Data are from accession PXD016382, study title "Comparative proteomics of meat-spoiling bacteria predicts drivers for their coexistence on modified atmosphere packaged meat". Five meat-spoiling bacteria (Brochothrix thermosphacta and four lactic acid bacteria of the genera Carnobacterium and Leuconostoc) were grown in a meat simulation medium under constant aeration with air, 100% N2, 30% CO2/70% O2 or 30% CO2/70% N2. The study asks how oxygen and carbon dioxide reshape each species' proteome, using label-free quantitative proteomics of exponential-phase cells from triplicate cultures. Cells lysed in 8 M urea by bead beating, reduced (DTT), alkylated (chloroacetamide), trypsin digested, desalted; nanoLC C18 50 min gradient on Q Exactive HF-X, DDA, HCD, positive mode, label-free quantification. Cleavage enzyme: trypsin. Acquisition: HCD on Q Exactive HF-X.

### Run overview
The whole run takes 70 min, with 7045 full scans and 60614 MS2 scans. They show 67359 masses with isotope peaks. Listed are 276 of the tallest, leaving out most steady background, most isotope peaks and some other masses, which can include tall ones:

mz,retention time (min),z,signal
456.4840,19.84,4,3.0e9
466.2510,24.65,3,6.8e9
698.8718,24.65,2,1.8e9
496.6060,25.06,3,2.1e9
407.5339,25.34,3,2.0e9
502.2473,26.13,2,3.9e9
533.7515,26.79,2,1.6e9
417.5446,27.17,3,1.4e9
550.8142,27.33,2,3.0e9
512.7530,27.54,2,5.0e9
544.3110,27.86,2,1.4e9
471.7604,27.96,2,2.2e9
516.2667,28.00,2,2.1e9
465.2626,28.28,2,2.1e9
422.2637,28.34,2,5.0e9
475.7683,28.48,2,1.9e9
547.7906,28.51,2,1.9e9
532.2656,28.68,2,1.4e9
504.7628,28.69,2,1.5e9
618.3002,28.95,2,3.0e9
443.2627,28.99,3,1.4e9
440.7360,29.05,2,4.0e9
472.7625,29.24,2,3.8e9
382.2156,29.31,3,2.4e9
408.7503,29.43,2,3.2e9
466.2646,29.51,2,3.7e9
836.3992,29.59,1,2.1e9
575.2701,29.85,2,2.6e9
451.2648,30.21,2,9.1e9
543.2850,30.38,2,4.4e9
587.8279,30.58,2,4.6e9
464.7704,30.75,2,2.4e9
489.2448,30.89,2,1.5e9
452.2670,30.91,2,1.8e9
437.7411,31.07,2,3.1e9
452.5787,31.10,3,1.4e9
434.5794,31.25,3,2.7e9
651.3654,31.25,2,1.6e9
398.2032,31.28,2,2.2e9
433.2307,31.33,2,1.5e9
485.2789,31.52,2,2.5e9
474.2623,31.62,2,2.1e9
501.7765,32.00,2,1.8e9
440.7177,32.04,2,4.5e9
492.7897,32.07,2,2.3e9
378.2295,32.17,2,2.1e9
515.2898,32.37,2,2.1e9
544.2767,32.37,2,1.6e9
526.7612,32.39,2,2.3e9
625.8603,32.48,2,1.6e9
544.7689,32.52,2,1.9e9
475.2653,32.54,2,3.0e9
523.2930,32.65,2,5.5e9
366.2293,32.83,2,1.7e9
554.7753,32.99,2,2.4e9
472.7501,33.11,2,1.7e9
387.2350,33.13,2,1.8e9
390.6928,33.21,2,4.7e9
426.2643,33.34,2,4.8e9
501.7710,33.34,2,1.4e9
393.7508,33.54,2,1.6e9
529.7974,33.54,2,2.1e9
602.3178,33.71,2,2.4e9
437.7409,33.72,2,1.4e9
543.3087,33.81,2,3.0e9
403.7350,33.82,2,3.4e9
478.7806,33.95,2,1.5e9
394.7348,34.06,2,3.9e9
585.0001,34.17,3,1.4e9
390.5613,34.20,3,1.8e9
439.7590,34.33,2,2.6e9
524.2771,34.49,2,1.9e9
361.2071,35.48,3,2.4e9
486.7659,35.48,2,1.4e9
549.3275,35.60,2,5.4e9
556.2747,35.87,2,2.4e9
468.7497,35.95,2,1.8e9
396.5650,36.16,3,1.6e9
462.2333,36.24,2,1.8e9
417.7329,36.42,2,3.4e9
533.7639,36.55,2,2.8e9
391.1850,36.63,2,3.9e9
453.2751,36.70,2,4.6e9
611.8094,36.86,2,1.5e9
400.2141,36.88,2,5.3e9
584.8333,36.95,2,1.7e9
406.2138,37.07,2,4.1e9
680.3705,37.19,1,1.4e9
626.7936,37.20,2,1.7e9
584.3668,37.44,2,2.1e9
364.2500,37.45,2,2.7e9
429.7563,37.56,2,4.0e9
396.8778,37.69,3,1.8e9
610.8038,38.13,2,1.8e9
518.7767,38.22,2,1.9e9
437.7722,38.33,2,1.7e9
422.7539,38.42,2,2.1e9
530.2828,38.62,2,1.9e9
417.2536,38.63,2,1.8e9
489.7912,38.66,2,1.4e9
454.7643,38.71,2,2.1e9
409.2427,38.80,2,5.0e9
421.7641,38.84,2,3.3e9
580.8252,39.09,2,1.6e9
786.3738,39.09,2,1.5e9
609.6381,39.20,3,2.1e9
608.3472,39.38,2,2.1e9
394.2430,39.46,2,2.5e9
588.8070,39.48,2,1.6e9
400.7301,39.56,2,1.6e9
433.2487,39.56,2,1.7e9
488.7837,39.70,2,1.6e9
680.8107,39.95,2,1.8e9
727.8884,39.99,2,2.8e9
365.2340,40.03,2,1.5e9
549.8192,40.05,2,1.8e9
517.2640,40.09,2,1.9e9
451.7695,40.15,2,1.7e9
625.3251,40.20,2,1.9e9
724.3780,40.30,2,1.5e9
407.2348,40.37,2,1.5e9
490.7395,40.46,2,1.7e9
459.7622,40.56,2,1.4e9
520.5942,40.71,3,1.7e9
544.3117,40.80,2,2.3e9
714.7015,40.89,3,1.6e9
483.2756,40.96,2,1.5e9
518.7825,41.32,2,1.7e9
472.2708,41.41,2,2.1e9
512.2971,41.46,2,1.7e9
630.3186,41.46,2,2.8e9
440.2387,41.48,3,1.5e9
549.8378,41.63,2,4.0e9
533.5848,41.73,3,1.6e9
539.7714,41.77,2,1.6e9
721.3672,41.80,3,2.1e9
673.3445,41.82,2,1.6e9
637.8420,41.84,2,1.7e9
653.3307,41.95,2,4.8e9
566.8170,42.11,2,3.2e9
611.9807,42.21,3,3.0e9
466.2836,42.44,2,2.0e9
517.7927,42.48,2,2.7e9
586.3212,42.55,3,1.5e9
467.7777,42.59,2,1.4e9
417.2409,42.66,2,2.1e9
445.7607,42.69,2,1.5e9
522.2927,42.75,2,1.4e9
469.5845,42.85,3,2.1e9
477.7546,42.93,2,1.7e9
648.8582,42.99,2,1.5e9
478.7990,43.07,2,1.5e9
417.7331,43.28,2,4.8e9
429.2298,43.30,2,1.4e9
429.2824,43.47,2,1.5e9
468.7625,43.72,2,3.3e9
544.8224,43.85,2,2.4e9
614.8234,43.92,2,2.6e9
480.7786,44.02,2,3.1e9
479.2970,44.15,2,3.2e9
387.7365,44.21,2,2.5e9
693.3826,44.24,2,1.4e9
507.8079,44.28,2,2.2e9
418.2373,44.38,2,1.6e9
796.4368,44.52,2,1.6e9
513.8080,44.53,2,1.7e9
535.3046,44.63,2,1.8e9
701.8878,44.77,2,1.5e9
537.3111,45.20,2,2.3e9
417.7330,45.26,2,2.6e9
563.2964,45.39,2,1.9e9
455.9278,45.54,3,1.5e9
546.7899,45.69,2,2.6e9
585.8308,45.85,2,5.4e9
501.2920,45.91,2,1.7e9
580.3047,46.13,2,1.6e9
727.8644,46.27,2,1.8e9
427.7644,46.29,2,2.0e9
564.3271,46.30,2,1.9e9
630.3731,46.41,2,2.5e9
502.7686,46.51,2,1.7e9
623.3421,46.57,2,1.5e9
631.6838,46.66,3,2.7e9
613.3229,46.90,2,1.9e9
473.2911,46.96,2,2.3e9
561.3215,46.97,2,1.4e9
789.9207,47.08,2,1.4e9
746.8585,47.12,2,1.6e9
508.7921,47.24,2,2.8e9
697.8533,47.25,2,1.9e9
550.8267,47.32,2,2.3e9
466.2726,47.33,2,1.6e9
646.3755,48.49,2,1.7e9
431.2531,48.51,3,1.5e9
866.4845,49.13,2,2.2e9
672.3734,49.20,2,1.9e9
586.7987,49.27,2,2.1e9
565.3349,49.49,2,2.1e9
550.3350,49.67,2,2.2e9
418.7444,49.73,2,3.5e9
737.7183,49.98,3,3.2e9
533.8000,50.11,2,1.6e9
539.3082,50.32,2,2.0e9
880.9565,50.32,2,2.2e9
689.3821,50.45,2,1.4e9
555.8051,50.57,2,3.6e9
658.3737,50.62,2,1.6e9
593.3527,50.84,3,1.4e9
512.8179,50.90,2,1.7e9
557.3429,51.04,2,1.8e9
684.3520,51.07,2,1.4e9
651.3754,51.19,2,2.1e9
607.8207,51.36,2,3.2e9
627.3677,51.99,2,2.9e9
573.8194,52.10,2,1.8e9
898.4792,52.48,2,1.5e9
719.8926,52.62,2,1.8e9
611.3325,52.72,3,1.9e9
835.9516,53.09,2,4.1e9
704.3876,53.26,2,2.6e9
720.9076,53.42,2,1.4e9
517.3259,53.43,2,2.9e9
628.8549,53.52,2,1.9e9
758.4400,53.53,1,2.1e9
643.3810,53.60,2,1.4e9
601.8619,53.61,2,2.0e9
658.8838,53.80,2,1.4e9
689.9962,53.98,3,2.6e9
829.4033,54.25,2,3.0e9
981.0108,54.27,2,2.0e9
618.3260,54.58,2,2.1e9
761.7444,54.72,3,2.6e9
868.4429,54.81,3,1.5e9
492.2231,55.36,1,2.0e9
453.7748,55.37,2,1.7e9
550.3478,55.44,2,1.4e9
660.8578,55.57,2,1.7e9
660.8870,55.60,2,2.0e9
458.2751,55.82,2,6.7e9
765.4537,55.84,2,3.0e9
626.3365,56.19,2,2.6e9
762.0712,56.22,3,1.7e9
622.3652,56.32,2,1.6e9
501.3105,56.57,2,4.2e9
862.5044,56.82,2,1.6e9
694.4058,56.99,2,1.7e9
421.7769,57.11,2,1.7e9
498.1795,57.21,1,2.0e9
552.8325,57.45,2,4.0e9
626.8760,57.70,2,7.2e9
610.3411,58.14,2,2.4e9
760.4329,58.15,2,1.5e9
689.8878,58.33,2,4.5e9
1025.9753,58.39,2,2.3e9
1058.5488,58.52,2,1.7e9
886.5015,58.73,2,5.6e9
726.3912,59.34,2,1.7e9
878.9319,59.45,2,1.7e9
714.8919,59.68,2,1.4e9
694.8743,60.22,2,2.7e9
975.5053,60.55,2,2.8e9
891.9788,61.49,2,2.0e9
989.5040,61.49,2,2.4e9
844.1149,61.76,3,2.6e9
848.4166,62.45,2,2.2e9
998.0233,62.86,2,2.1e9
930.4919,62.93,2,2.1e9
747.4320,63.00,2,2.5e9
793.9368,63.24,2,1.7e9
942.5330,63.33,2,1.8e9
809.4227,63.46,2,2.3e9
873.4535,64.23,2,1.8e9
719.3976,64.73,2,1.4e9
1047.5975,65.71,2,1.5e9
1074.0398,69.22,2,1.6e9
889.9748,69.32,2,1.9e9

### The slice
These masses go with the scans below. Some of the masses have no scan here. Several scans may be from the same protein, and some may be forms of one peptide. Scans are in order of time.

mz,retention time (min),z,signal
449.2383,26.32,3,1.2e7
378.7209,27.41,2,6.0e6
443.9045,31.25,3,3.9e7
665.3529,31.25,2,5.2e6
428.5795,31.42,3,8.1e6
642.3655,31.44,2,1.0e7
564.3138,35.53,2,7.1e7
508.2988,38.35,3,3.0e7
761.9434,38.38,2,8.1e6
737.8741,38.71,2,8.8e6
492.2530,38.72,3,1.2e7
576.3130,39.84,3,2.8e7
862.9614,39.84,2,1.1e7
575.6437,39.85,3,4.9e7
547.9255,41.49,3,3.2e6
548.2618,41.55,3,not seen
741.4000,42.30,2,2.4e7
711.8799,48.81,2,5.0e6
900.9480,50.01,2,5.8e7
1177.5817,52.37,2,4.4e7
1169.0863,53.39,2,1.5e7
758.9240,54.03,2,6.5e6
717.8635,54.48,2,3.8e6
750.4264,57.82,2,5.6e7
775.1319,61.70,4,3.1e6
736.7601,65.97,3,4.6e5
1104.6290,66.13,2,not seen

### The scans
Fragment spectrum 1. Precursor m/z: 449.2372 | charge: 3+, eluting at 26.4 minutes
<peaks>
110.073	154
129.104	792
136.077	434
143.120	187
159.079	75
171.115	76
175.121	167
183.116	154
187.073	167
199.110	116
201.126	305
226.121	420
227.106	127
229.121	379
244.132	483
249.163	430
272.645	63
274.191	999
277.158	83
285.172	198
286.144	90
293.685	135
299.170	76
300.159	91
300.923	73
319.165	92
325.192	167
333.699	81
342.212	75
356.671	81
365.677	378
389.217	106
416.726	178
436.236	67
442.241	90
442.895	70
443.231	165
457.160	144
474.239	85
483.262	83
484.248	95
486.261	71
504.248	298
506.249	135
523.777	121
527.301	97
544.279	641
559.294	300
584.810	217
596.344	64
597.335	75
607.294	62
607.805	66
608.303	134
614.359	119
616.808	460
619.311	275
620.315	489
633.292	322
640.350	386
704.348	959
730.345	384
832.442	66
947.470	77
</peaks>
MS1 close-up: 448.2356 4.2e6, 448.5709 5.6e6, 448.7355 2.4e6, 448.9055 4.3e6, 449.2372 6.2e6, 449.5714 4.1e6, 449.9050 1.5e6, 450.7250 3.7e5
Peak assignments:
175.121 → y1 +R
506.249 → y4 +PM(+15.99)S
607.294 → y5 +T
704.348 → y6 +P
832.442 → y7 +K
416.726 → y7(2+)
947.470 → y8 +D
474.239 → y8(2+)
523.777 → y9(2+) +V
559.294 → y10(2+) +A
616.808 → y11(2+) +D
229.121 → b2 +ID
300.159 → b3 +A
640.350 → y6-CH4SO
442.241 → y8-CH4SO(2+)
584.810 → y11-CH4SO(2+)
607.805 → y11-H2O(2+)
201.126 → a2
443.231 → precursor-H2O(3+)
286.144 → int(DAV)
Putative IDs:
  IDAVDKPTPM(+15.99)SR - 0.99
Protein: ATP-dependent Clp protease ATP-binding subunit (C122C_0264, A0A9Q3SW81)

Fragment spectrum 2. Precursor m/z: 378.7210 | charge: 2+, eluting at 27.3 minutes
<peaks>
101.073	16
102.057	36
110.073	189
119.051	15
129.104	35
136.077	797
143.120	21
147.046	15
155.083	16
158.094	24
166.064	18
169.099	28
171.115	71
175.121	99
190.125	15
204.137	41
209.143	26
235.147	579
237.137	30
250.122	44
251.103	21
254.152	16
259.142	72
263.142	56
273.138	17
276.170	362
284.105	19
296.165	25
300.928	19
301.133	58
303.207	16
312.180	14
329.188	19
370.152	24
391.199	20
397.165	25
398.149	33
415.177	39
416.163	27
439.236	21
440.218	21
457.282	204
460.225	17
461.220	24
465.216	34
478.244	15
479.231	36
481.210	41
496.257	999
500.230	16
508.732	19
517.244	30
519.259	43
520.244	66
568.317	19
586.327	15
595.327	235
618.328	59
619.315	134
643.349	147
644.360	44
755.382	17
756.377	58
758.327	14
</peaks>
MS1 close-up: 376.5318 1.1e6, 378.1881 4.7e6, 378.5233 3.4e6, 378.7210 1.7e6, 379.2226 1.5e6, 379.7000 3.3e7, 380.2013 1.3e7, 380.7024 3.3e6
Peak assignments:
204.137 → y2 +GK
303.207 → y3 +V
457.282 → y5 +PG
586.327 → y6 +E
643.349 → y7 +G
171.115 → b2 +IG
129.104 → y1-H2O
568.317 → y6-H2O
143.120 → a2
102.057 → immonium E
Putative IDs:
  IGEPGVGK - 0.80
  something unlisted - 0.20
Protein: ATP-dependent Clp protease ATP-binding subunit (C122C_0264, A0A9Q3SW81), if the peptide is right

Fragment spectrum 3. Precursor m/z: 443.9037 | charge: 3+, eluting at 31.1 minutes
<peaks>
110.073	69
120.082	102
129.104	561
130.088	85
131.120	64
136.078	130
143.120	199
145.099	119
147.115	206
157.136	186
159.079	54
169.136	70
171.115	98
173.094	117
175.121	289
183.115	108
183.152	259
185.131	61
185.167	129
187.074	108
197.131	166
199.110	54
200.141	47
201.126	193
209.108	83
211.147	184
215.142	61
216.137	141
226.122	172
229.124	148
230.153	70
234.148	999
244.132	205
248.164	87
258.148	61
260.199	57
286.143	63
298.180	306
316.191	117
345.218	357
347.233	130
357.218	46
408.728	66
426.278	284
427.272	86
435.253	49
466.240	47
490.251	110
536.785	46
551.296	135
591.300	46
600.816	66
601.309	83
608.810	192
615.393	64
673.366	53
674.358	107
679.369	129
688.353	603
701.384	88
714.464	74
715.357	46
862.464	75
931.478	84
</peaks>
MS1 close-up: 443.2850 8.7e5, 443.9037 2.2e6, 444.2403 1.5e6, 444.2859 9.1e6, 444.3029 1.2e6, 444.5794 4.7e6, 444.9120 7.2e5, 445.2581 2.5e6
Against scan 1, the neutral mass is about 16.00 Da lighter. Shared peaks include that scan's b2 and y1. Moved by the same mass, divided by the ion's charge: scan 1's y4 to 490.251, y5 to 591.300, y6 to 688.353, y7(2+) to 408.728, y8 to 931.478.
Peak assignments:
175.121 → y1 +R
490.251 → y4 +PMS
591.300 → y5 +T
688.353 → y6 +P
408.728 → y7(2+) +K
931.478 → y8 +D
466.240 → y8(2+)
551.296 → y10(2+) +AV
608.810 → y11(2+) +D
229.124 → b2 +ID
201.126 → a2
Putative IDs:
  IDAVDKPTPMSR - 0.99
Protein: ATP-dependent Clp protease ATP-binding subunit (C122C_0264, A0A9Q3SW81)

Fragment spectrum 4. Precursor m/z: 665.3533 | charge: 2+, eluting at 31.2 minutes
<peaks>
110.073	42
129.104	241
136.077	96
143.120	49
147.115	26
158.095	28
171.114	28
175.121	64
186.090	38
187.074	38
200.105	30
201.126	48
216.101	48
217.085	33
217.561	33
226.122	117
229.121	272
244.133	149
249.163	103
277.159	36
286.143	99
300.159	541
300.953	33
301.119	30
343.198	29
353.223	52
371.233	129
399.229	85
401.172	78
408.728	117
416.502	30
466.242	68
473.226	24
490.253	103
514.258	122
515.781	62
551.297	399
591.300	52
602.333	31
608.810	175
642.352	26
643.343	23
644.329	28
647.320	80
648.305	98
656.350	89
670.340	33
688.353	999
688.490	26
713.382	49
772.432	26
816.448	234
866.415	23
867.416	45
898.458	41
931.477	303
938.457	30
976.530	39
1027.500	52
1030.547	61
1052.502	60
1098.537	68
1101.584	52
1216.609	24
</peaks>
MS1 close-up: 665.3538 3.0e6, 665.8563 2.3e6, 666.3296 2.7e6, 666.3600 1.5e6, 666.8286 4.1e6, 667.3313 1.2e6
Same neutral mass as scan 3, in a different charge state and at about the same time. The peaks in common include scan 3's y4, y5, y6, y7(2+), y8, y8(2+), y10(2+) and y11(2+).
Peak assignments:
175.121 → y1 +R
490.253 → y4 +PMS
591.300 → y5 +T
688.353 → y6 +P
816.448 → y7 +K
408.728 → y7(2+)
931.477 → y8 +D
466.242 → y8(2+)
1030.547 → y9 +V
515.781 → y9(2+)
1101.584 → y10 +A
551.297 → y10(2+)
1216.609 → y11 +D
608.810 → y11(2+)
229.121 → b2 +ID
300.159 → b3 +A
399.229 → b4 +V
514.258 → b5 +D
642.352 → b6 +K
158.095 → y1-NH3
473.226 → y4-NH3
670.340 → y6-H2O
201.126 → a2
371.233 → a4
656.350 → precursor-H2O(2+)
143.120 → int(AV-CO)
171.114 → int(AV)
187.074 → int(DA)
244.133 → int(DK)
286.143 → int(DAV)
401.172 → int(DAVD)
Putative IDs:
  IDAVDKPTPMSR - 0.99
Protein: ATP-dependent Clp protease ATP-binding subunit (C122C_0264, A0A9Q3SW81)

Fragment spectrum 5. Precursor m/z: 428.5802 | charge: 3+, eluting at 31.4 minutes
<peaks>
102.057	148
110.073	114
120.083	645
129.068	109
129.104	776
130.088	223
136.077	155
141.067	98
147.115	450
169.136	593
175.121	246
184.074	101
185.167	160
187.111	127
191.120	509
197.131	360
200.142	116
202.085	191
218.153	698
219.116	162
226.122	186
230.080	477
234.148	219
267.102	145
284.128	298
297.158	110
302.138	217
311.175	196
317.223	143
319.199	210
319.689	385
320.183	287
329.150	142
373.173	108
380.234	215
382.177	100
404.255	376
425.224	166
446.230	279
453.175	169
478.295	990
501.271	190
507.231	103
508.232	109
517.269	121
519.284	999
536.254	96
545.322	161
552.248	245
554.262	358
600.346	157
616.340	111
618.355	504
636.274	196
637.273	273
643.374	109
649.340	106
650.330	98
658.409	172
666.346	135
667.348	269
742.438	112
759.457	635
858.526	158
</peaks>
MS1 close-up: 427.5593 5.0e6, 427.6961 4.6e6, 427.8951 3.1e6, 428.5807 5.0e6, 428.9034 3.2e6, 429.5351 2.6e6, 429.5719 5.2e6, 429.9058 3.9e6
Peak assignments:
175.121 → y1 +R
545.322 → y4 +QNK
658.409 → y5 +L
759.457 → y6 +T
380.234 → y6(2+)
858.526 → y7 +V
478.295 → y8(2+) +P
319.199 → y8(3+)
230.080 → b2 +ND
329.150 → b3 +V
742.438 → y6-NH3
202.085 → a2
Putative IDs:
  NDVPVTLQNKR - 0.99
Protein: ATP-dependent Clp protease ATP-binding subunit (C122C_0264, A0A9Q3SW81)

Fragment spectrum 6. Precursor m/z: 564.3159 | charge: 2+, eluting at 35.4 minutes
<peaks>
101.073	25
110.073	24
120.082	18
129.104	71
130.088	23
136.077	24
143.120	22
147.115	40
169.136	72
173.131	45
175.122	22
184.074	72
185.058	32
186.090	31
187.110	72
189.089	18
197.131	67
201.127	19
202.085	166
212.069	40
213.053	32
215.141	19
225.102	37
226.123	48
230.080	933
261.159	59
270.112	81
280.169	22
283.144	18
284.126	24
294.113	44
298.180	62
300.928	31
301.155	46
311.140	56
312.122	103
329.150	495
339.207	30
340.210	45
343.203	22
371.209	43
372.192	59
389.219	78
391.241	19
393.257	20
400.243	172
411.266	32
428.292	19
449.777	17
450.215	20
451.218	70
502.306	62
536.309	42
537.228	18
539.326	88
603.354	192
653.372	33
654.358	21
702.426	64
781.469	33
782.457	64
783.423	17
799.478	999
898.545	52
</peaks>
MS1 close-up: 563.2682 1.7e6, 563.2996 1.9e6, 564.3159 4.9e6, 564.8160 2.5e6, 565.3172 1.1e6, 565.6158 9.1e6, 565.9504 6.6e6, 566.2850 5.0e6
Relative to scan 5, the neutral mass is about 156.10 Da lighter. Recurring here: scan 5's b2 and b3. Shifted by that mass, divided by the ion's charge: that scan's y4 to 389.219 (y3 here), y5 to 502.306 (y4 here), y6 to 603.354 (y5 here), y7 to 702.426 (y6 here), y8(2+) to 400.243 (y7(2+) here).
Peak assignments:
147.115 → y1 +K
261.159 → y2 +N
389.219 → y3 +Q
502.306 → y4 +L
603.354 → y5 +T
702.426 → y6 +V
799.478 → y7 +P
400.243 → y7(2+)
898.545 → y8 +V
449.777 → y8(2+)
230.080 → b2 +ND
329.150 → b3 +V
129.104 → y1-H2O
130.088 → y1-NH3
371.209 → y3-H2O
372.192 → y3-NH3
343.203 → y6-NH3(2+)
781.469 → y7-H2O
782.457 → y7-NH3
391.241 → y7-H2O(2+)
212.069 → b2-H2O
213.053 → b2-NH3
311.140 → b3-H2O
312.122 → b3-NH3
202.085 → a2
301.155 → a3
169.136 → int(VP-CO)
173.131 → int(VT-CO)
197.131 → int(VP)
201.127 → int(VT)
215.141 → int(TL)
280.169 → int(PVT-H2O)
298.180 → int(PVT)
411.266 → int(PVTL)
539.326 → int(PVTLQ)
653.372 → int(PVTLQN)
101.073 → immonium Q
Putative IDs:
  NDVPVTLQNK - 0.99
Protein: ATP-dependent Clp protease ATP-binding subunit (C122C_0264, A0A9Q3SW81)

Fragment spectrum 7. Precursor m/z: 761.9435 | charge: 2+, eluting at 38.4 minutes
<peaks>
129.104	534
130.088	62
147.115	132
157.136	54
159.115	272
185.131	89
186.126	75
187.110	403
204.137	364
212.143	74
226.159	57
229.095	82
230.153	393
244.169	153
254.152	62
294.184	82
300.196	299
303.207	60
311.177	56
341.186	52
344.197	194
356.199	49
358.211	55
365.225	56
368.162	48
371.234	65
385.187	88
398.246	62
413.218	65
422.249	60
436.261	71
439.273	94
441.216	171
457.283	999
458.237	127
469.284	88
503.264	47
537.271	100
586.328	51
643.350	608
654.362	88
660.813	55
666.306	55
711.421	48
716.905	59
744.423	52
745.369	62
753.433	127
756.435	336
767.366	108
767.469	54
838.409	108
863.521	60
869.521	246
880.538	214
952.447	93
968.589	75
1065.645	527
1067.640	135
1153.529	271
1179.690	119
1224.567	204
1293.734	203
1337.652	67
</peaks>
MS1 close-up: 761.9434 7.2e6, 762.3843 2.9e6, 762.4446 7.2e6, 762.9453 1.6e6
Peak assignments:
147.115 → y1 +K
204.137 → y2 +G
303.207 → y3 +V
457.283 → y5 +PG
586.328 → y6 +E
643.350 → y7 +G
756.435 → y8 +I
869.521 → y9 +L
968.589 → y10 +V
1065.645 → y11 +P
1179.690 → y12 +N
1293.734 → y13 +N
711.421 → y14(2+) +K
230.153 → b2 +TK
344.197 → b3 +N
458.237 → b4 +N
654.362 → b6 +PV
880.538 → b8 +LI
469.284 → b9(2+) +G
129.104 → y1-H2O
130.088 → y1-NH3
186.126 → y2-H2O
187.110 → y2-NH3
212.143 → b2-H2O
441.216 → b4-NH3
753.433 → precursor-NH3(2+)
229.095 → int(NN)
254.152 → int(PGV)
311.177 → int(NPV)
Putative IDs:
  TKNNPVLIGEPGVGK - 0.99
Protein: ATP-dependent Clp protease ATP-binding subunit (C122C_0264, A0A9Q3SW81)
Probable co-eluting peptide: SVLASNNATEDQFK (2+), giving y2 294.184, b3 300.196, b4 371.234, y4 537.271, y6 767.366, y7 838.409, y8 952.447, y10 1153.529, y11 1224.567, y12 1337.652

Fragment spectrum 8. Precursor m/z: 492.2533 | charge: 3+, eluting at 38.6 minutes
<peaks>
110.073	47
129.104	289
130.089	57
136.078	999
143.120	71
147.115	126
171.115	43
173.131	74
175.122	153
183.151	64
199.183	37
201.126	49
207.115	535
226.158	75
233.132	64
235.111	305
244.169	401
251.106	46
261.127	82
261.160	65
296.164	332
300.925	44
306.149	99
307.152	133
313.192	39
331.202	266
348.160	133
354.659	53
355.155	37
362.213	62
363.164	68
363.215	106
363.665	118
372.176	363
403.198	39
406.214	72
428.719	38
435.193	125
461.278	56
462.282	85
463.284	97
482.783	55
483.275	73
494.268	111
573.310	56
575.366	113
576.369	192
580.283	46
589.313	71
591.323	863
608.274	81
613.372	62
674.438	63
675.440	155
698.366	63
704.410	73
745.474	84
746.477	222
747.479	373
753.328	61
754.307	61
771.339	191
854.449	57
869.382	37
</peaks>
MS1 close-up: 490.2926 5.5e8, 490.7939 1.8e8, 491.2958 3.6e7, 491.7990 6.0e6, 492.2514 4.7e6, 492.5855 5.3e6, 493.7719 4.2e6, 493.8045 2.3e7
Peak assignments:
147.115 → y1 +K
244.169 → y2 +P
331.202 → y3 +S
494.268 → y4 +Y
591.323 → y5 +P
296.164 → y5(2+)
704.410 → y6 +L
261.127 → b4(2+)
608.274 → b5 +S
771.339 → b6 +Y
129.104 → y1-H2O
130.089 → y1-NH3
226.158 → y2-H2O
313.192 → y3-H2O
573.310 → y5-H2O
753.328 → b6-H2O
754.307 → b6-NH3
251.106 → a2
580.283 → a5
348.160 → int(PYS)
136.078 → immonium Y
Putative IDs:
  YDKNSYLPYSPK - 0.99
Protein: ATP-dependent Clp protease ATP-binding subunit (C122C_0264, A0A9Q3SW81)

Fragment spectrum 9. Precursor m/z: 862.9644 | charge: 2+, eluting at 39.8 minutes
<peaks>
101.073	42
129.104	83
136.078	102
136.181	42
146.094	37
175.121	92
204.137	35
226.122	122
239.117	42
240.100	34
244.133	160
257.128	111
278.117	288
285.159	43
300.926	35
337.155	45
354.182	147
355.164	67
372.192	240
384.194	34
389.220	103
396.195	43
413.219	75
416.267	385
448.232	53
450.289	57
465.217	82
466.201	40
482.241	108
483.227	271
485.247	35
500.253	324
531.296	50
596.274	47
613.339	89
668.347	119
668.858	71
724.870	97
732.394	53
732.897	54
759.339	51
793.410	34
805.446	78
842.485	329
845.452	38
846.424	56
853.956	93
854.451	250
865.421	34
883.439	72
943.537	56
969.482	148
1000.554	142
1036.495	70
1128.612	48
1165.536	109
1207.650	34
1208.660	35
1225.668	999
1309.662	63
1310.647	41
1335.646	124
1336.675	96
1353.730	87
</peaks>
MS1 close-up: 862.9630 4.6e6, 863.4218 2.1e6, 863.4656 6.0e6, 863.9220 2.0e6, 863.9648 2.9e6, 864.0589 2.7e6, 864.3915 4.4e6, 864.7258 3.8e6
Peak assignments:
175.121 → y1 +R
416.267 → y4 +GLA
531.296 → y5 +D
842.485 → y8 +PTL
943.537 → y9 +T
1000.554 → y10 +G
1128.612 → y11 +Q
1225.668 → y12 +P
613.339 → y12(2+)
1353.730 → y13 +Q
805.446 → y15(2+) +KQ
244.133 → b2 +DK
372.192 → b3 +Q
500.253 → b4 +Q
883.439 → b8
1309.662 → b12
1207.650 → y12-H2O
668.858 → y13-NH3(2+)
732.394 → y14-H2O(2+)
226.122 → b2-H2O
354.182 → b3-H2O
355.164 → b3-NH3
482.241 → b4-H2O
483.227 → b4-NH3
865.421 → b8-H2O
853.956 → precursor-H2O(2+)
854.451 → precursor-NH3(2+)
257.128 → int(QQ)
384.194 → int(PQGT)
101.073 → immonium Q
732.897 → y14-H2O(2+) M+1
1208.660 → y12-H2O M+1
Putative IDs:
  DKQQPQGTPTLDGLAR - 0.99
Protein: ATP-dependent Clp protease ATP-binding subunit (C122C_0264, A0A9Q3SW81)

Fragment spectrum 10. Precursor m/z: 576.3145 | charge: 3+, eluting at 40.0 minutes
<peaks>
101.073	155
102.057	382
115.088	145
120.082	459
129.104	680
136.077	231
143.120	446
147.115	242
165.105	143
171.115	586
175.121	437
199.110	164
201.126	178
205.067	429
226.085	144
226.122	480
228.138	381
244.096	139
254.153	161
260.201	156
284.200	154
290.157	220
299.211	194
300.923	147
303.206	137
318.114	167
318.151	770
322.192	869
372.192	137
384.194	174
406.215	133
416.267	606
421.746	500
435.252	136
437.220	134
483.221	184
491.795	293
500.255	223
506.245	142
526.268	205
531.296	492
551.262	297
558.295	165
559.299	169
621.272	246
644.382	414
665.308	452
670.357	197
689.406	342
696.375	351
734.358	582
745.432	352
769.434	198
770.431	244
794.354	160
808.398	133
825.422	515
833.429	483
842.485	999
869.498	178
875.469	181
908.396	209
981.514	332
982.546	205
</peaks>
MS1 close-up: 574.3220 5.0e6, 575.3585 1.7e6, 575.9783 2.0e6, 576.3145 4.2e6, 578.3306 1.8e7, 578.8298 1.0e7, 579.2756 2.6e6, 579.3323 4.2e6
Peak assignments:
175.121 → y1 +R
416.267 → y4 +GLA
531.296 → y5 +D
644.382 → y6 +L
745.432 → y7 +T
842.485 → y8 +P
421.746 → y8(2+)
372.192 → b3 +DKQ
500.255 → b4 +Q
982.546 → y10-H2O
226.122 → b2-H2O
384.194 → int(PQGT)
101.073 → immonium Q
Putative IDs:
  DKQQPQGTPTLDGLAR at M+2 - 0.99
Protein: ATP-dependent Clp protease ATP-binding subunit (C122C_0264, A0A9Q3SW81)

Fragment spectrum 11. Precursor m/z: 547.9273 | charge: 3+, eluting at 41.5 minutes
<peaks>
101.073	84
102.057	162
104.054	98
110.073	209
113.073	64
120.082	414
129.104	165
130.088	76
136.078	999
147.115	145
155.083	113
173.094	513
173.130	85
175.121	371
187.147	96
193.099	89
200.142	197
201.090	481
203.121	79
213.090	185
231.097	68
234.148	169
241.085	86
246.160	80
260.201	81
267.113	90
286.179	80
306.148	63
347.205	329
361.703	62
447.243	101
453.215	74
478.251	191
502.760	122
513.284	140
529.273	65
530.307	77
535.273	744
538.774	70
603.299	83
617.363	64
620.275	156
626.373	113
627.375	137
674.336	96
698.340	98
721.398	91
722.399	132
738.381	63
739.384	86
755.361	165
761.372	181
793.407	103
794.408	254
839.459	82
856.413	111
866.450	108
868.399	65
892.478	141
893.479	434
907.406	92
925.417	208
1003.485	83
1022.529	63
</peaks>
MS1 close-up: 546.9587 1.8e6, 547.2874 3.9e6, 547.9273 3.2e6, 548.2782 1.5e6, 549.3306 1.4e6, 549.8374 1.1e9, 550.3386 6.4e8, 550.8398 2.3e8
Peak assignments:
175.121 → y1 +R
246.160 → y2 +A
347.205 → y3 +T
478.251 → y4 +M
535.273 → y5 +G
698.340 → y6 +Y
755.361 → y7 +G
856.413 → y8 +T
1003.485 → y9 +F
241.085 → b2-H2O
620.275 → b5-H2O
868.399 → b7-H2O
925.417 → b8-H2O
102.057 → a1
155.083 → int(TA-H2O)
173.094 → int(TA)
267.113 → int(EH)
306.148 → int(FTG)
104.054 → immonium M
110.073 → immonium H
120.082 → immonium F
136.078 → immonium Y
Putative IDs:
  EEIEHFTGYGMTAR at M+1 - 0.99
Protein: ATP-dependent Clp protease ATP-binding subunit (C122C_0264, A0A9Q3SW81)

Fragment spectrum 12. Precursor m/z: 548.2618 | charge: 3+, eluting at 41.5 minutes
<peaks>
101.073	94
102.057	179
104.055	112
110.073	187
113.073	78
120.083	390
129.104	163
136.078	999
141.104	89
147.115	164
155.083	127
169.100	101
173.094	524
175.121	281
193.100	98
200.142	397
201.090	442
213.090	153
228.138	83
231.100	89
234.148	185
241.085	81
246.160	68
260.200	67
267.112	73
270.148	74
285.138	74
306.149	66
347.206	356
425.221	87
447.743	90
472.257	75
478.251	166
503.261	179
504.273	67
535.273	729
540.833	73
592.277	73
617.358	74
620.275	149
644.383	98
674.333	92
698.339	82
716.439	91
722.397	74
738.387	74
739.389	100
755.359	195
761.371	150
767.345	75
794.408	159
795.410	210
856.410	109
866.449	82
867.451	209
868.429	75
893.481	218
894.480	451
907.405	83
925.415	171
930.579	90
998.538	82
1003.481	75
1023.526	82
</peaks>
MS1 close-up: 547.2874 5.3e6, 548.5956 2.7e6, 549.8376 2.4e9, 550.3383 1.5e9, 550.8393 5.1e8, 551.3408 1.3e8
Peak assignments:
175.121 → y1 +R
246.160 → y2 +A
347.206 → y3 +T
478.251 → y4 +M
535.273 → y5 +G
698.339 → y6 +Y
755.359 → y7 +G
856.410 → y8 +T
1003.481 → y9 +F
241.085 → b2-H2O
620.275 → b5-H2O
767.345 → b6-H2O
925.415 → b8-H2O
102.057 → a1
231.100 → a2
155.083 → int(TA-H2O)
173.094 → int(TA)
267.112 → int(EH)
285.138 → int(HF)
306.149 → int(FTG)
104.055 → immonium M
110.073 → immonium H
120.083 → immonium F
136.078 → immonium Y
Putative IDs:
  EEIEHFTGYGMTAR at M+2 - 0.99
Protein: ATP-dependent Clp protease ATP-binding subunit (C122C_0264, A0A9Q3SW81)

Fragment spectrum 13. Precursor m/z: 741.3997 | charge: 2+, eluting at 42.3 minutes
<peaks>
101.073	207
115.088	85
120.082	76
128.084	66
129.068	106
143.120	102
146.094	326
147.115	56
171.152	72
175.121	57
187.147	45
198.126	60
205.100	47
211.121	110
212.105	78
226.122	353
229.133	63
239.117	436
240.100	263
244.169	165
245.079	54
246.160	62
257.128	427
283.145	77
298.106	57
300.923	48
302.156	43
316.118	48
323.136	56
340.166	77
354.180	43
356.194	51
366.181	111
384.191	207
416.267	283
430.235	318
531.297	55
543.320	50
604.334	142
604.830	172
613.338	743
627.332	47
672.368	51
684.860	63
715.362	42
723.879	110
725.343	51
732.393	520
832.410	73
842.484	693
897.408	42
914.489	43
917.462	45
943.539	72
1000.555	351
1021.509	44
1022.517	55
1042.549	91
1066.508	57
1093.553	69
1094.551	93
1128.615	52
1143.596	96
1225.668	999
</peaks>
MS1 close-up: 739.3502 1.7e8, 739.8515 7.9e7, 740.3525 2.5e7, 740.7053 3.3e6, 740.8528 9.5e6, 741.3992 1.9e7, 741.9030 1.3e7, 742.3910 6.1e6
Compared with scan 9, the neutral mass is about 243.13 Da lighter. Recurring here: that scan's y4, y5, y8, y9, y10, y11, y12 and y12(2+). Moved by the same mass: scan 9's b4 to 257.128 (b2 here).
Peak assignments:
175.121 → y1 +R
246.160 → y2 +A
416.267 → y4 +GL
531.297 → y5 +D
842.484 → y8 +PTL
943.539 → y9 +T
1000.555 → y10 +G
1128.615 → y11 +Q
1225.668 → y12 +P
613.338 → y12(2+)
257.128 → b2 +QQ
354.180 → b3 +P
604.334 → y12-H2O(2+)
604.830 → y12-NH3(2+)
239.117 → b2-H2O
240.100 → b2-NH3
101.073 → a1
229.133 → a2
732.393 → precursor-H2O(2+)
198.126 → int(QP-CO)
226.122 → int(QP)
283.145 → int(PQG)
384.191 → int(PQGT)
Putative IDs:
  QQPQGTPTLDGLAR - 0.99
Protein: ATP-dependent Clp protease ATP-binding subunit (C122C_0264, A0A9Q3SW81)

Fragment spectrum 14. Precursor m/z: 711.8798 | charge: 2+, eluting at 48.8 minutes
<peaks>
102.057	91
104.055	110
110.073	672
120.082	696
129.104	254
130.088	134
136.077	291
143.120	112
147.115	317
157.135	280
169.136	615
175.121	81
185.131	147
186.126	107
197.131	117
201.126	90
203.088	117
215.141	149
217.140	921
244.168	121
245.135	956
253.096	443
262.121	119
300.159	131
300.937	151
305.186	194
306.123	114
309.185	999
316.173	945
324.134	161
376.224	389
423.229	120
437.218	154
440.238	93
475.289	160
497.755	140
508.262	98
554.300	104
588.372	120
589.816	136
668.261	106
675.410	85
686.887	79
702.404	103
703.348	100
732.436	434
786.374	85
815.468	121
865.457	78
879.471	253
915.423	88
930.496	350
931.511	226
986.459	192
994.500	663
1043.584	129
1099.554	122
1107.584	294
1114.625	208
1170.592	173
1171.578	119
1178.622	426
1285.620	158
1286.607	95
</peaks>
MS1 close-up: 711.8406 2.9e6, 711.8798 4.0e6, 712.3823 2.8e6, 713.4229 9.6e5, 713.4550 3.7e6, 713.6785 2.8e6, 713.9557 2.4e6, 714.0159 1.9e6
Peak assignments:
147.115 → y1 +K
305.186 → y3 +GT
376.224 → y4 +A
475.289 → y5 +V
675.410 → y7 +SL
732.436 → y8 +G
879.471 → y9 +M(+15.99)
440.238 → y9(2+)
994.500 → y10 +D
497.755 → y10(2+)
1107.584 → y11 +L
554.300 → y11(2+)
1178.622 → y12 +A
589.816 → y12(2+)
245.135 → b2 +LM
316.173 → b3 +A
129.104 → y1-H2O
130.088 → y1-NH3
815.468 → y9-CH4SO
930.496 → y10-CH4SO
1043.584 → y11-CH4SO
1114.625 → y12-CH4SO
217.140 → a2
157.135 → int(AL-CO)
185.131 → int(AL)
201.126 → int(SL)
203.088 → int(MA)
300.159 → int(ALD)
104.055 → immonium M
Putative IDs:
  LMALDM(+15.99)GSLVAGTK - 0.99
Protein: ATP-dependent Clp protease ATP-binding subunit (C122C_0264, A0A9Q3SW81)
Probable co-eluting peptide: HDALAEFSEFEK (2+), giving b2 253.096, b3 324.134, y3 423.229, b4 437.218, y6 786.374, y7 915.423, y8 986.459

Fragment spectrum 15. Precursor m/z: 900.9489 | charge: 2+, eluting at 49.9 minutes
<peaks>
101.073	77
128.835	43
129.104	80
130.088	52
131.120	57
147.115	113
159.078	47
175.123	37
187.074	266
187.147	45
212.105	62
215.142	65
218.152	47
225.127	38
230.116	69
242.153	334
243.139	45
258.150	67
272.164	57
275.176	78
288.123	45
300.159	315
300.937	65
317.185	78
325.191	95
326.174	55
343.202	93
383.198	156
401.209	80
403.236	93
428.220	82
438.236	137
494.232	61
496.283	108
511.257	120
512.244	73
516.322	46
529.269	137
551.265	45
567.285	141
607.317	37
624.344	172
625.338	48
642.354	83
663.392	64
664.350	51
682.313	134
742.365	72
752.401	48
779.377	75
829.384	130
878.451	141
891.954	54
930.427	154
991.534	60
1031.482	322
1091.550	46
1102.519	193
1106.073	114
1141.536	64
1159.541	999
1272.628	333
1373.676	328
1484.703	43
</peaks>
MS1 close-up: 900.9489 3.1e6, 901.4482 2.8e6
Peak assignments:
147.115 → y1 +K
275.176 → y2 +Q
438.236 → y3 +Y
567.285 → y4 +E
682.313 → y5 +D
829.384 → y6 +F
930.427 → y7 +T
1031.482 → y8 +T
1102.519 → y9 +A
1159.541 → y10 +G
1272.628 → y11 +L
1373.676 → y12 +T
187.074 → b2 +GE
300.159 → b3 +L
428.220 → b4 +Q
529.269 → b5 +T
642.354 → b6 +L
129.104 → y1-H2O
130.088 → y1-NH3
258.150 → y2-NH3
1141.536 → y10-H2O
1484.703 → y13-NH3
742.365 → y13-H2O(2+)
511.257 → b5-H2O
512.244 → b5-NH3
624.344 → b6-H2O
752.401 → b8-H2O
159.078 → a2
272.164 → a3
187.147 → int(TL-CO)
212.105 → int(QT-H2O)
215.142 → int(TL)
225.127 → int(EL-H2O)
230.116 → int(QT)
242.153 → int(LQ)
243.139 → int(EL)
325.191 → int(LQT-H2O)
343.202 → int(LQT)
101.073 → immonium Q
Putative IDs:
  GELQTLGATTFDEYQK - 0.99
Protein: ATP-dependent Clp protease ATP-binding subunit (C122C_0264, A0A9Q3SW81)

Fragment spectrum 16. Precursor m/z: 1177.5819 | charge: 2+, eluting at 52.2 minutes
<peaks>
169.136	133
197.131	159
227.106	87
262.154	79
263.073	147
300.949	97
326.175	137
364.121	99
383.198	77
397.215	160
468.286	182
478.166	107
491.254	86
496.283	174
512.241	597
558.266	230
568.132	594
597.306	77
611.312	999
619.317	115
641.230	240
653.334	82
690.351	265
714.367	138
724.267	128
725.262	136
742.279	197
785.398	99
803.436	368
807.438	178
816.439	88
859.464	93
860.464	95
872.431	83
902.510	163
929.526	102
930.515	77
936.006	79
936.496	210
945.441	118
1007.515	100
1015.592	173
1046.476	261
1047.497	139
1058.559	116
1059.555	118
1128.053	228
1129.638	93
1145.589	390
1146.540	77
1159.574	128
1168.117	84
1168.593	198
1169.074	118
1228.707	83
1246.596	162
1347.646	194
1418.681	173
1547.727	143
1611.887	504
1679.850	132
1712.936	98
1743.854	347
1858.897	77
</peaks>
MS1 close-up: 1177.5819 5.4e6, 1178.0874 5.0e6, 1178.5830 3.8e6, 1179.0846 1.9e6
Peak assignments:
491.254 → y4
619.317 → y5 +Q
690.351 → y6 +A
803.436 → y7 +L
902.510 → y8 +V
1015.592 → y9 +L
1228.707 → y11 +NV
1611.887 → y15
1712.936 → y16 +T
263.073 → b2 +M(+15.99)D
364.121 → b3 +T
478.166 → b4 +N
641.230 → b5 +Y
742.279 → b6 +T
724.267 → b6-H2O
725.262 → b6-NH3
597.306 → int(PSAQNV)
Putative IDs:
  M(+15.99)DTNYTPSAQNVLVLAQEQSK at M+1 - 0.99
Protein: ATP-dependent Clp protease ATP-binding subunit (C122C_0264, A0A9Q3SW81)

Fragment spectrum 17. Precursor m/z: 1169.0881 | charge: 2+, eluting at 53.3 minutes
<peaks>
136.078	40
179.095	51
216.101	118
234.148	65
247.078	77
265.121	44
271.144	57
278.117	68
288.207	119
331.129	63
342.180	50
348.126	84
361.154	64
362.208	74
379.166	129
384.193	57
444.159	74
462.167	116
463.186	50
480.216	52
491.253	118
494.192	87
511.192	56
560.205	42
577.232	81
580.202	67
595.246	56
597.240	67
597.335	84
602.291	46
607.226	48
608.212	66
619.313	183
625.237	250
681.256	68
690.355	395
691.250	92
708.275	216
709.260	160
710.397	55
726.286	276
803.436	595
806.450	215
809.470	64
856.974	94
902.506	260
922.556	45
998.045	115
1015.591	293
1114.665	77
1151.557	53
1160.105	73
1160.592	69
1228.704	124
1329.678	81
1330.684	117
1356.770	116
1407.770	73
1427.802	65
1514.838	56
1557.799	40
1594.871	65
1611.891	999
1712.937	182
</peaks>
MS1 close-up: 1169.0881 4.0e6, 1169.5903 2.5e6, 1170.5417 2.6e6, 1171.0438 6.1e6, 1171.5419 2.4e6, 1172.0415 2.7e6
Peak assignments:
234.148 → y2 +SK
362.208 → y3 +Q
491.253 → y4 +E
619.313 → y5 +Q
690.355 → y6 +A
803.436 → y7 +L
902.506 → y8 +V
1015.591 → y9 +L
1114.665 → y10 +V
1228.704 → y11 +N
1356.770 → y12 +Q
1427.802 → y13 +A
1514.838 → y14 +S
1611.891 → y15 +P
806.450 → y15(2+)
1712.937 → y16 +T
856.974 → y16(2+)
247.078 → b2 +MD
348.126 → b3 +T
462.167 → b4 +N
625.237 → b5 +Y
726.286 → b6 +T
602.291 → y5-NH3
1594.871 → y15-NH3
444.159 → b4-H2O
607.226 → b5-H2O
608.212 → b5-NH3
708.275 → b6-H2O
709.260 → b6-NH3
597.240 → a5
216.101 → int(TN)
265.121 → int(YT)
278.117 → int(NY)
331.129 → int(DTN)
342.180 → int(QNV)
361.154 → int(TNY-H2O)
379.166 → int(TNY)
384.193 → int(PSAQ)
480.216 → int(TNYT)
494.192 → int(DTNY)
136.078 → immonium Y
Putative IDs:
  MDTNYTPSAQNVLVLAQEQSK - 0.99
Protein: ATP-dependent Clp protease ATP-binding subunit (C122C_0264, A0A9Q3SW81)

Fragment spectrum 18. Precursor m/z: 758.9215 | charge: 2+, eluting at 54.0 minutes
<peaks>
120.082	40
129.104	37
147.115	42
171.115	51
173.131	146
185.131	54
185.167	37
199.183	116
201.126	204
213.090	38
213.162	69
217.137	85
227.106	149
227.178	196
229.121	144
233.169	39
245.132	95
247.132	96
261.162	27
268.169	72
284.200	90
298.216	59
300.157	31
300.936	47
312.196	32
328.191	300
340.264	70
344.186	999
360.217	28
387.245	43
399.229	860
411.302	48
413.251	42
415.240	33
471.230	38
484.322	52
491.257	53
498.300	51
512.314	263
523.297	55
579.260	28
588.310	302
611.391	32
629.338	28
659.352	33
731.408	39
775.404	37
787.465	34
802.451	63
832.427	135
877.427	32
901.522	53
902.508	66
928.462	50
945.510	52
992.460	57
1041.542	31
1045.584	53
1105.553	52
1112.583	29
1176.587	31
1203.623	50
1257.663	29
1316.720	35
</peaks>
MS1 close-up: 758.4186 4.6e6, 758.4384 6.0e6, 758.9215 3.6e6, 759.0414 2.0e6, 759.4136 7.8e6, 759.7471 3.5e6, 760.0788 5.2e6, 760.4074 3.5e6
Peak assignments:
579.260 → y4
877.427 → y7 +ANL
992.460 → y8 +D
1105.553 → y9 +L
1176.587 → y10 +A
227.178 → b2 +IL
340.264 → b3 +L
411.302 → b4 +A
928.462 → y8-CH4SO
1041.542 → y9-CH4SO
1112.583 → y10-CH4SO
199.183 → a2
Putative IDs:
  ILLALDANLQEM(+15.99)R at M+1 - 0.75
  something unlisted - 0.25
Protein: ATP-dependent Clp protease ATP-binding subunit (C122C_0264, A0A9Q3SW81), if the peptide is right

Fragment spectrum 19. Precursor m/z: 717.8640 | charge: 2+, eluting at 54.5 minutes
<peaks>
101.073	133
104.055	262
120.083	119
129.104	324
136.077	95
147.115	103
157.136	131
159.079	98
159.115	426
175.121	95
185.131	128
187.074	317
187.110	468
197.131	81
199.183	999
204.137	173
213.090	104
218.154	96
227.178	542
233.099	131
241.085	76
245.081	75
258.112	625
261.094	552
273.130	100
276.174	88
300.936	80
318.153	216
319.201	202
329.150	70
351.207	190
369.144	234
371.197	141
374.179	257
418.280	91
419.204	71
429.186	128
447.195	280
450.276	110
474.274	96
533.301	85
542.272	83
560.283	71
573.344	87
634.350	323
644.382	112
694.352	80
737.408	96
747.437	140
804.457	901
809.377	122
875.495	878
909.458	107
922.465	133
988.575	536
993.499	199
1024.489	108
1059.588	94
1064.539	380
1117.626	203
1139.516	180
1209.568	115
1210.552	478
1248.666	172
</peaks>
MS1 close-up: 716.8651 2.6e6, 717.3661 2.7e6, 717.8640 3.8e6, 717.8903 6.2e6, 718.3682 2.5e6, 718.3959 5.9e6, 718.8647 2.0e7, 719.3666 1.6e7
Peak assignments:
147.115 → y1 +K
218.154 → y2 +A
694.352 → y6
809.377 → y7 +D
922.465 → y8 +L
993.499 → y9 +A
1064.539 → y10 +A
1248.666 → y12 +AI
187.074 → b2 +DA
258.112 → b3 +A
371.197 → b4 +I
129.104 → y1-H2O
159.079 → a2
120.083 → immonium F
Putative IDs:
  DAAIAALDFEEAAK - 0.90
Protein: ATP-dependent Clp protease ATP-binding subunit (C122C_0264, A0A9Q3SW81)
Probable co-eluting peptide: SVMELAGITDVTAK (2+), giving b2 187.110, b3 318.153, y3 319.201, b4 447.195, y5 533.301, b5 560.283, y6 634.350, y7 747.437, y8 804.457, y9 875.495, y10 988.575, y11 1117.626

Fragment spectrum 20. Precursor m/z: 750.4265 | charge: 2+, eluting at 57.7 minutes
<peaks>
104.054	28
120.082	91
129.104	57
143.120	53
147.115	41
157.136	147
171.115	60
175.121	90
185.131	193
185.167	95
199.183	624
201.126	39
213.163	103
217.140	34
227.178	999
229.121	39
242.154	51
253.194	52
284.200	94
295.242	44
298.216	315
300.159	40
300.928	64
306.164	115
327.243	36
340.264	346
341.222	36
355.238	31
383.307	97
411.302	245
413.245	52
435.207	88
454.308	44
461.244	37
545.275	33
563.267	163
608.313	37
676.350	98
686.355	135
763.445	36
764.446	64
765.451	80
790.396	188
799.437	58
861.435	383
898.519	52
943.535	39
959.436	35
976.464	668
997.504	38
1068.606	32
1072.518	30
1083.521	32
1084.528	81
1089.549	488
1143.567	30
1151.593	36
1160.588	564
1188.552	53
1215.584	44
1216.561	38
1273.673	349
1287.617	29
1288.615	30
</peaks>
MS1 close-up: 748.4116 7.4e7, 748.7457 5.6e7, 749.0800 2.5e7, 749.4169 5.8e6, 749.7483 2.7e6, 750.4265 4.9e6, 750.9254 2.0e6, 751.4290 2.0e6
Peak assignments:
175.121 → y1 +R
306.164 → y2 +M
435.207 → y3 +E
563.267 → y4 +Q
676.350 → y5 +L
790.396 → y6 +N
861.435 → y7 +A
976.464 → y8 +D
1089.549 → y9 +L
545.275 → y9(2+)
1160.588 → y10 +A
1273.673 → y11 +L
227.178 → b2 +IL
340.264 → b3 +L
411.302 → b4 +A
959.436 → y8-NH3
1072.518 → y9-NH3
1143.567 → y10-NH3
199.183 → a2
383.307 → a4
157.136 → int(LA-CO)
185.131 → int(LA)
201.126 → int(LD-CO)
229.121 → int(LD)
242.154 → int(LQ)
298.216 → int(LLA)
300.159 → int(ALD)
413.245 → int(LALD)
104.054 → immonium M
Putative IDs:
  ILLALDANLQEMR - 0.99
Protein: ATP-dependent Clp protease ATP-binding subunit (C122C_0264, A0A9Q3SW81)

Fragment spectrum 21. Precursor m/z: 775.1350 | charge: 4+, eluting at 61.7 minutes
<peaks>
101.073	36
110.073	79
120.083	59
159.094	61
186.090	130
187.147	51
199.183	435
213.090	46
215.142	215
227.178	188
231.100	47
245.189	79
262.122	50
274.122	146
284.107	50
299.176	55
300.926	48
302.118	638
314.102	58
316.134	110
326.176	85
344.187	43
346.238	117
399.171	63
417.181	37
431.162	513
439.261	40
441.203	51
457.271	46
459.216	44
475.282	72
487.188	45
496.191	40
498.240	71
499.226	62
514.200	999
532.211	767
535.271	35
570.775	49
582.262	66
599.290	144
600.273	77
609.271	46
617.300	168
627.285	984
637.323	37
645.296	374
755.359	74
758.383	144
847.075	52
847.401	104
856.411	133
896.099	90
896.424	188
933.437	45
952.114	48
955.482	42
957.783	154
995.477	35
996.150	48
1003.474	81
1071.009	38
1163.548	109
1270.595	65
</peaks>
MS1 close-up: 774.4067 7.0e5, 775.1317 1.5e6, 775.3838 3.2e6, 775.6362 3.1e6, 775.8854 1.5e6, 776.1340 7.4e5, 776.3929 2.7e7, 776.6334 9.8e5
Peak assignments:
535.271 → y5
755.359 → y7 +GY
856.411 → y8 +T
1003.474 → y9 +F
570.775 → y10(2+) +H
955.482 → y16(2+)
637.323 → y16(3+)
1163.548 → y20(2+)
847.075 → y22(3+) +NV
896.099 → y23(3+) +F
957.783 → y25(3+) +GQ
995.477 → y26(3+) +L
227.178 → b2 +IL
199.183 → a2
101.073 → immonium Q
110.073 → immonium H
120.083 → immonium F
Putative IDs:
  ILGQFNVADDDIREEIEHFTGYGMTAR - 0.90
Protein: ATP-dependent Clp protease ATP-binding subunit (C122C_0264, A0A9Q3SW81)

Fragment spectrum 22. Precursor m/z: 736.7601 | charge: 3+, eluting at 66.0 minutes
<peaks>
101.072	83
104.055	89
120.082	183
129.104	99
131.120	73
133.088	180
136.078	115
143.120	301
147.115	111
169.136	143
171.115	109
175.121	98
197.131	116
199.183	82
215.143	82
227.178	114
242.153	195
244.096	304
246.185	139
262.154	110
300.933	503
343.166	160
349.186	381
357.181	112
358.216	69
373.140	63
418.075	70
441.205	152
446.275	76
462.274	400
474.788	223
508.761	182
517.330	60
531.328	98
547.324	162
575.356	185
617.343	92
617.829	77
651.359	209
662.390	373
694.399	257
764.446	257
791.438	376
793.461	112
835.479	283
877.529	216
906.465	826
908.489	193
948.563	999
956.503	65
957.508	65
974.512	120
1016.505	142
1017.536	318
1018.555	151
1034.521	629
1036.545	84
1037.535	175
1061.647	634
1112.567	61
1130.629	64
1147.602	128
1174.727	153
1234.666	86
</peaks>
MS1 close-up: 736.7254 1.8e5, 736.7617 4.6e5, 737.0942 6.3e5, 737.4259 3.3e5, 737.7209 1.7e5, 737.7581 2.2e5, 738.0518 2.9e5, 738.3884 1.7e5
Peak assignments:
175.121 → y1 +R
262.154 → y2 +S
349.186 → y3 +S
462.274 → y4 +L
575.356 → y5 +I
662.390 → y6 +S
791.438 → y7 +E
906.465 → y8 +D
1034.521 → y9 +Q
1147.602 → y10 +L
171.115 → b2 +IG
651.359 → b6
764.446 → b7 +L
877.529 → b8 +L
948.563 → b9 +A
474.788 → b9(2+)
1061.647 → b10 +L
531.328 → b10(2+)
1174.727 → b11 +L
1016.505 → y9-H2O
508.761 → y9-H2O(2+)
143.120 → a2
199.183 → int(IL-CO)
227.178 → int(IL)
242.153 → int(LQ)
244.096 → int(QD)
357.181 → int(LQD)
373.140 → int(QDE)
101.072 → immonium Q
Putative IDs:
  IGTEHILLALLQDESILSSR - 0.90
Protein: ATP-dependent Clp protease ATP-binding subunit (C122C_0264, A0A9Q3SW81)

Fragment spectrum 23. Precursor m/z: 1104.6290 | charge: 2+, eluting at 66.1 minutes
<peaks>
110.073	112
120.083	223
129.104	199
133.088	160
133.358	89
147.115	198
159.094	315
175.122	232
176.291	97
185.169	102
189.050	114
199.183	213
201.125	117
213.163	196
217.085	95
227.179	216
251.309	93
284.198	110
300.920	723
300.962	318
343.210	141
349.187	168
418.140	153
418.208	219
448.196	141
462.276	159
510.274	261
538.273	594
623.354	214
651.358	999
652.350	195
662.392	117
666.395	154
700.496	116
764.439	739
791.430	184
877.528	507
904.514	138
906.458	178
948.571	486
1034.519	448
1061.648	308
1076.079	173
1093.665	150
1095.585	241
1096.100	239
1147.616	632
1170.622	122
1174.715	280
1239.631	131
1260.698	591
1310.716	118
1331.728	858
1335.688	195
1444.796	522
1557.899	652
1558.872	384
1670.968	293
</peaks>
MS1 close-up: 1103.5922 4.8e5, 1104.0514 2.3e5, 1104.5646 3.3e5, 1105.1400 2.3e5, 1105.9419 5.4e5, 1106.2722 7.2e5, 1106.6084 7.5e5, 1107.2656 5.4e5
The same neutral mass as scan 22, at another charge and at about the same time. Recurring here: that scan's y1, y3, y4, y6, y7, y8, y9 and y10.
Peak assignments:
175.122 → y1 +R
349.187 → y3 +SS
462.276 → y4 +L
662.392 → y6 +SI
791.430 → y7 +E
906.458 → y8 +D
1034.519 → y9 +Q
1147.616 → y10 +L
1260.698 → y11 +L
1331.728 → y12 +A
1444.796 → y13 +L
1557.899 → y14 +L
1670.968 → y15 +I
904.514 → y16(2+) +H
538.273 → b5
651.358 → b6 +I
764.439 → b7 +L
877.528 → b8 +L
948.571 → b9 +A
1061.648 → b10 +L
1174.715 → b11 +L
510.274 → a5
623.354 → a6
1096.100 → precursor-NH3(2+)
199.183 → int(IL-CO)
201.125 → int(SI)
217.085 → int(ES)
227.179 → int(IL)
110.073 → immonium H
Putative IDs:
  IGTEHILLALLQDESILSSR - 0.99
Protein: ATP-dependent Clp protease ATP-binding subunit (C122C_0264, A0A9Q3SW81)

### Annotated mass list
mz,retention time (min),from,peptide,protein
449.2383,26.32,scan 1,IDAVDKPTPM(+15.99)SR,ATP-dependent Clp protease ATP-binding subunit (A0A9Q3SW81)
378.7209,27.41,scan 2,IGEPGVGK (uncertain),"ATP-dependent Clp protease ATP-binding subunit (A0A9Q3SW81), if the peptide is right"
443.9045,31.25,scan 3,IDAVDKPTPMSR,ATP-dependent Clp protease ATP-binding subunit (A0A9Q3SW81)
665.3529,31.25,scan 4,IDAVDKPTPMSR,ATP-dependent Clp protease ATP-binding subunit (A0A9Q3SW81)
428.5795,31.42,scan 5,NDVPVTLQNKR,ATP-dependent Clp protease ATP-binding subunit (A0A9Q3SW81)
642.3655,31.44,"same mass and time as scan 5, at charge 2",NDVPVTLQNKR,ATP-dependent Clp protease ATP-binding subunit (A0A9Q3SW81)
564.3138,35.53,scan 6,NDVPVTLQNK,ATP-dependent Clp protease ATP-binding subunit (A0A9Q3SW81)
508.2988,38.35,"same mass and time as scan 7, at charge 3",TKNNPVLIGEPGVGK,ATP-dependent Clp protease ATP-binding subunit (A0A9Q3SW81)
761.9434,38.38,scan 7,TKNNPVLIGEPGVGK,ATP-dependent Clp protease ATP-binding subunit (A0A9Q3SW81)
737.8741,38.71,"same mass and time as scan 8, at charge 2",YDKNSYLPYSPK,ATP-dependent Clp protease ATP-binding subunit (A0A9Q3SW81)
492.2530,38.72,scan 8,YDKNSYLPYSPK,ATP-dependent Clp protease ATP-binding subunit (A0A9Q3SW81)
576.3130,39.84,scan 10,DKQQPQGTPTLDGLAR at M+2,ATP-dependent Clp protease ATP-binding subunit (A0A9Q3SW81)
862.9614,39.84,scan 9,DKQQPQGTPTLDGLAR,ATP-dependent Clp protease ATP-binding subunit (A0A9Q3SW81)
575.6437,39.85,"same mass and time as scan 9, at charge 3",DKQQPQGTPTLDGLAR,ATP-dependent Clp protease ATP-binding subunit (A0A9Q3SW81)
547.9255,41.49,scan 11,EEIEHFTGYGMTAR at M+1,ATP-dependent Clp protease ATP-binding subunit (A0A9Q3SW81)
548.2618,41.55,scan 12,EEIEHFTGYGMTAR at M+2,ATP-dependent Clp protease ATP-binding subunit (A0A9Q3SW81)
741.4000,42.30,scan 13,QQPQGTPTLDGLAR,ATP-dependent Clp protease ATP-binding subunit (A0A9Q3SW81)
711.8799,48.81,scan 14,LMALDM(+15.99)GSLVAGTK,ATP-dependent Clp protease ATP-binding subunit (A0A9Q3SW81)
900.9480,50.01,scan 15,GELQTLGATTFDEYQK,ATP-dependent Clp protease ATP-binding subunit (A0A9Q3SW81)
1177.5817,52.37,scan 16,M(+15.99)DTNYTPSAQNVLVLAQEQSK at M+1,ATP-dependent Clp protease ATP-binding subunit (A0A9Q3SW81)
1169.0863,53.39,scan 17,MDTNYTPSAQNVLVLAQEQSK,ATP-dependent Clp protease ATP-binding subunit (A0A9Q3SW81)
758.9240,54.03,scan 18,ILLALDANLQEM(+15.99)R at M+1 (uncertain),"ATP-dependent Clp protease ATP-binding subunit (A0A9Q3SW81), if the peptide is right"
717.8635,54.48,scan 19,DAAIAALDFEEAAK,ATP-dependent Clp protease ATP-binding subunit (A0A9Q3SW81)
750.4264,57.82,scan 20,ILLALDANLQEMR,ATP-dependent Clp protease ATP-binding subunit (A0A9Q3SW81)
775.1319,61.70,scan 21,ILGQFNVADDDIREEIEHFTGYGMTAR,ATP-dependent Clp protease ATP-binding subunit (A0A9Q3SW81)
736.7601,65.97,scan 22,IGTEHILLALLQDESILSSR,ATP-dependent Clp protease ATP-binding subunit (A0A9Q3SW81)
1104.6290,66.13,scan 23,IGTEHILLALLQDESILSSR,ATP-dependent Clp protease ATP-binding subunit (A0A9Q3SW81)

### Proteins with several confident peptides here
- Scans 1, 3, 4, 5, 6, 7, 8, 9, 10, 11, 12, 13, 14, 15, 16, 17, 19, 20, 21, 22 and 23: 15 peptides of ATP-dependent Clp protease ATP-binding subunit (C122C_0264, A0A9Q3SW81). These scans cover residues 1-21, 48-86, 106-138, 158-173, 205-219, 233-257, 312-327, 409-420 and 433-446 of its 824 residues. Scans 2 and 18 may belong here too.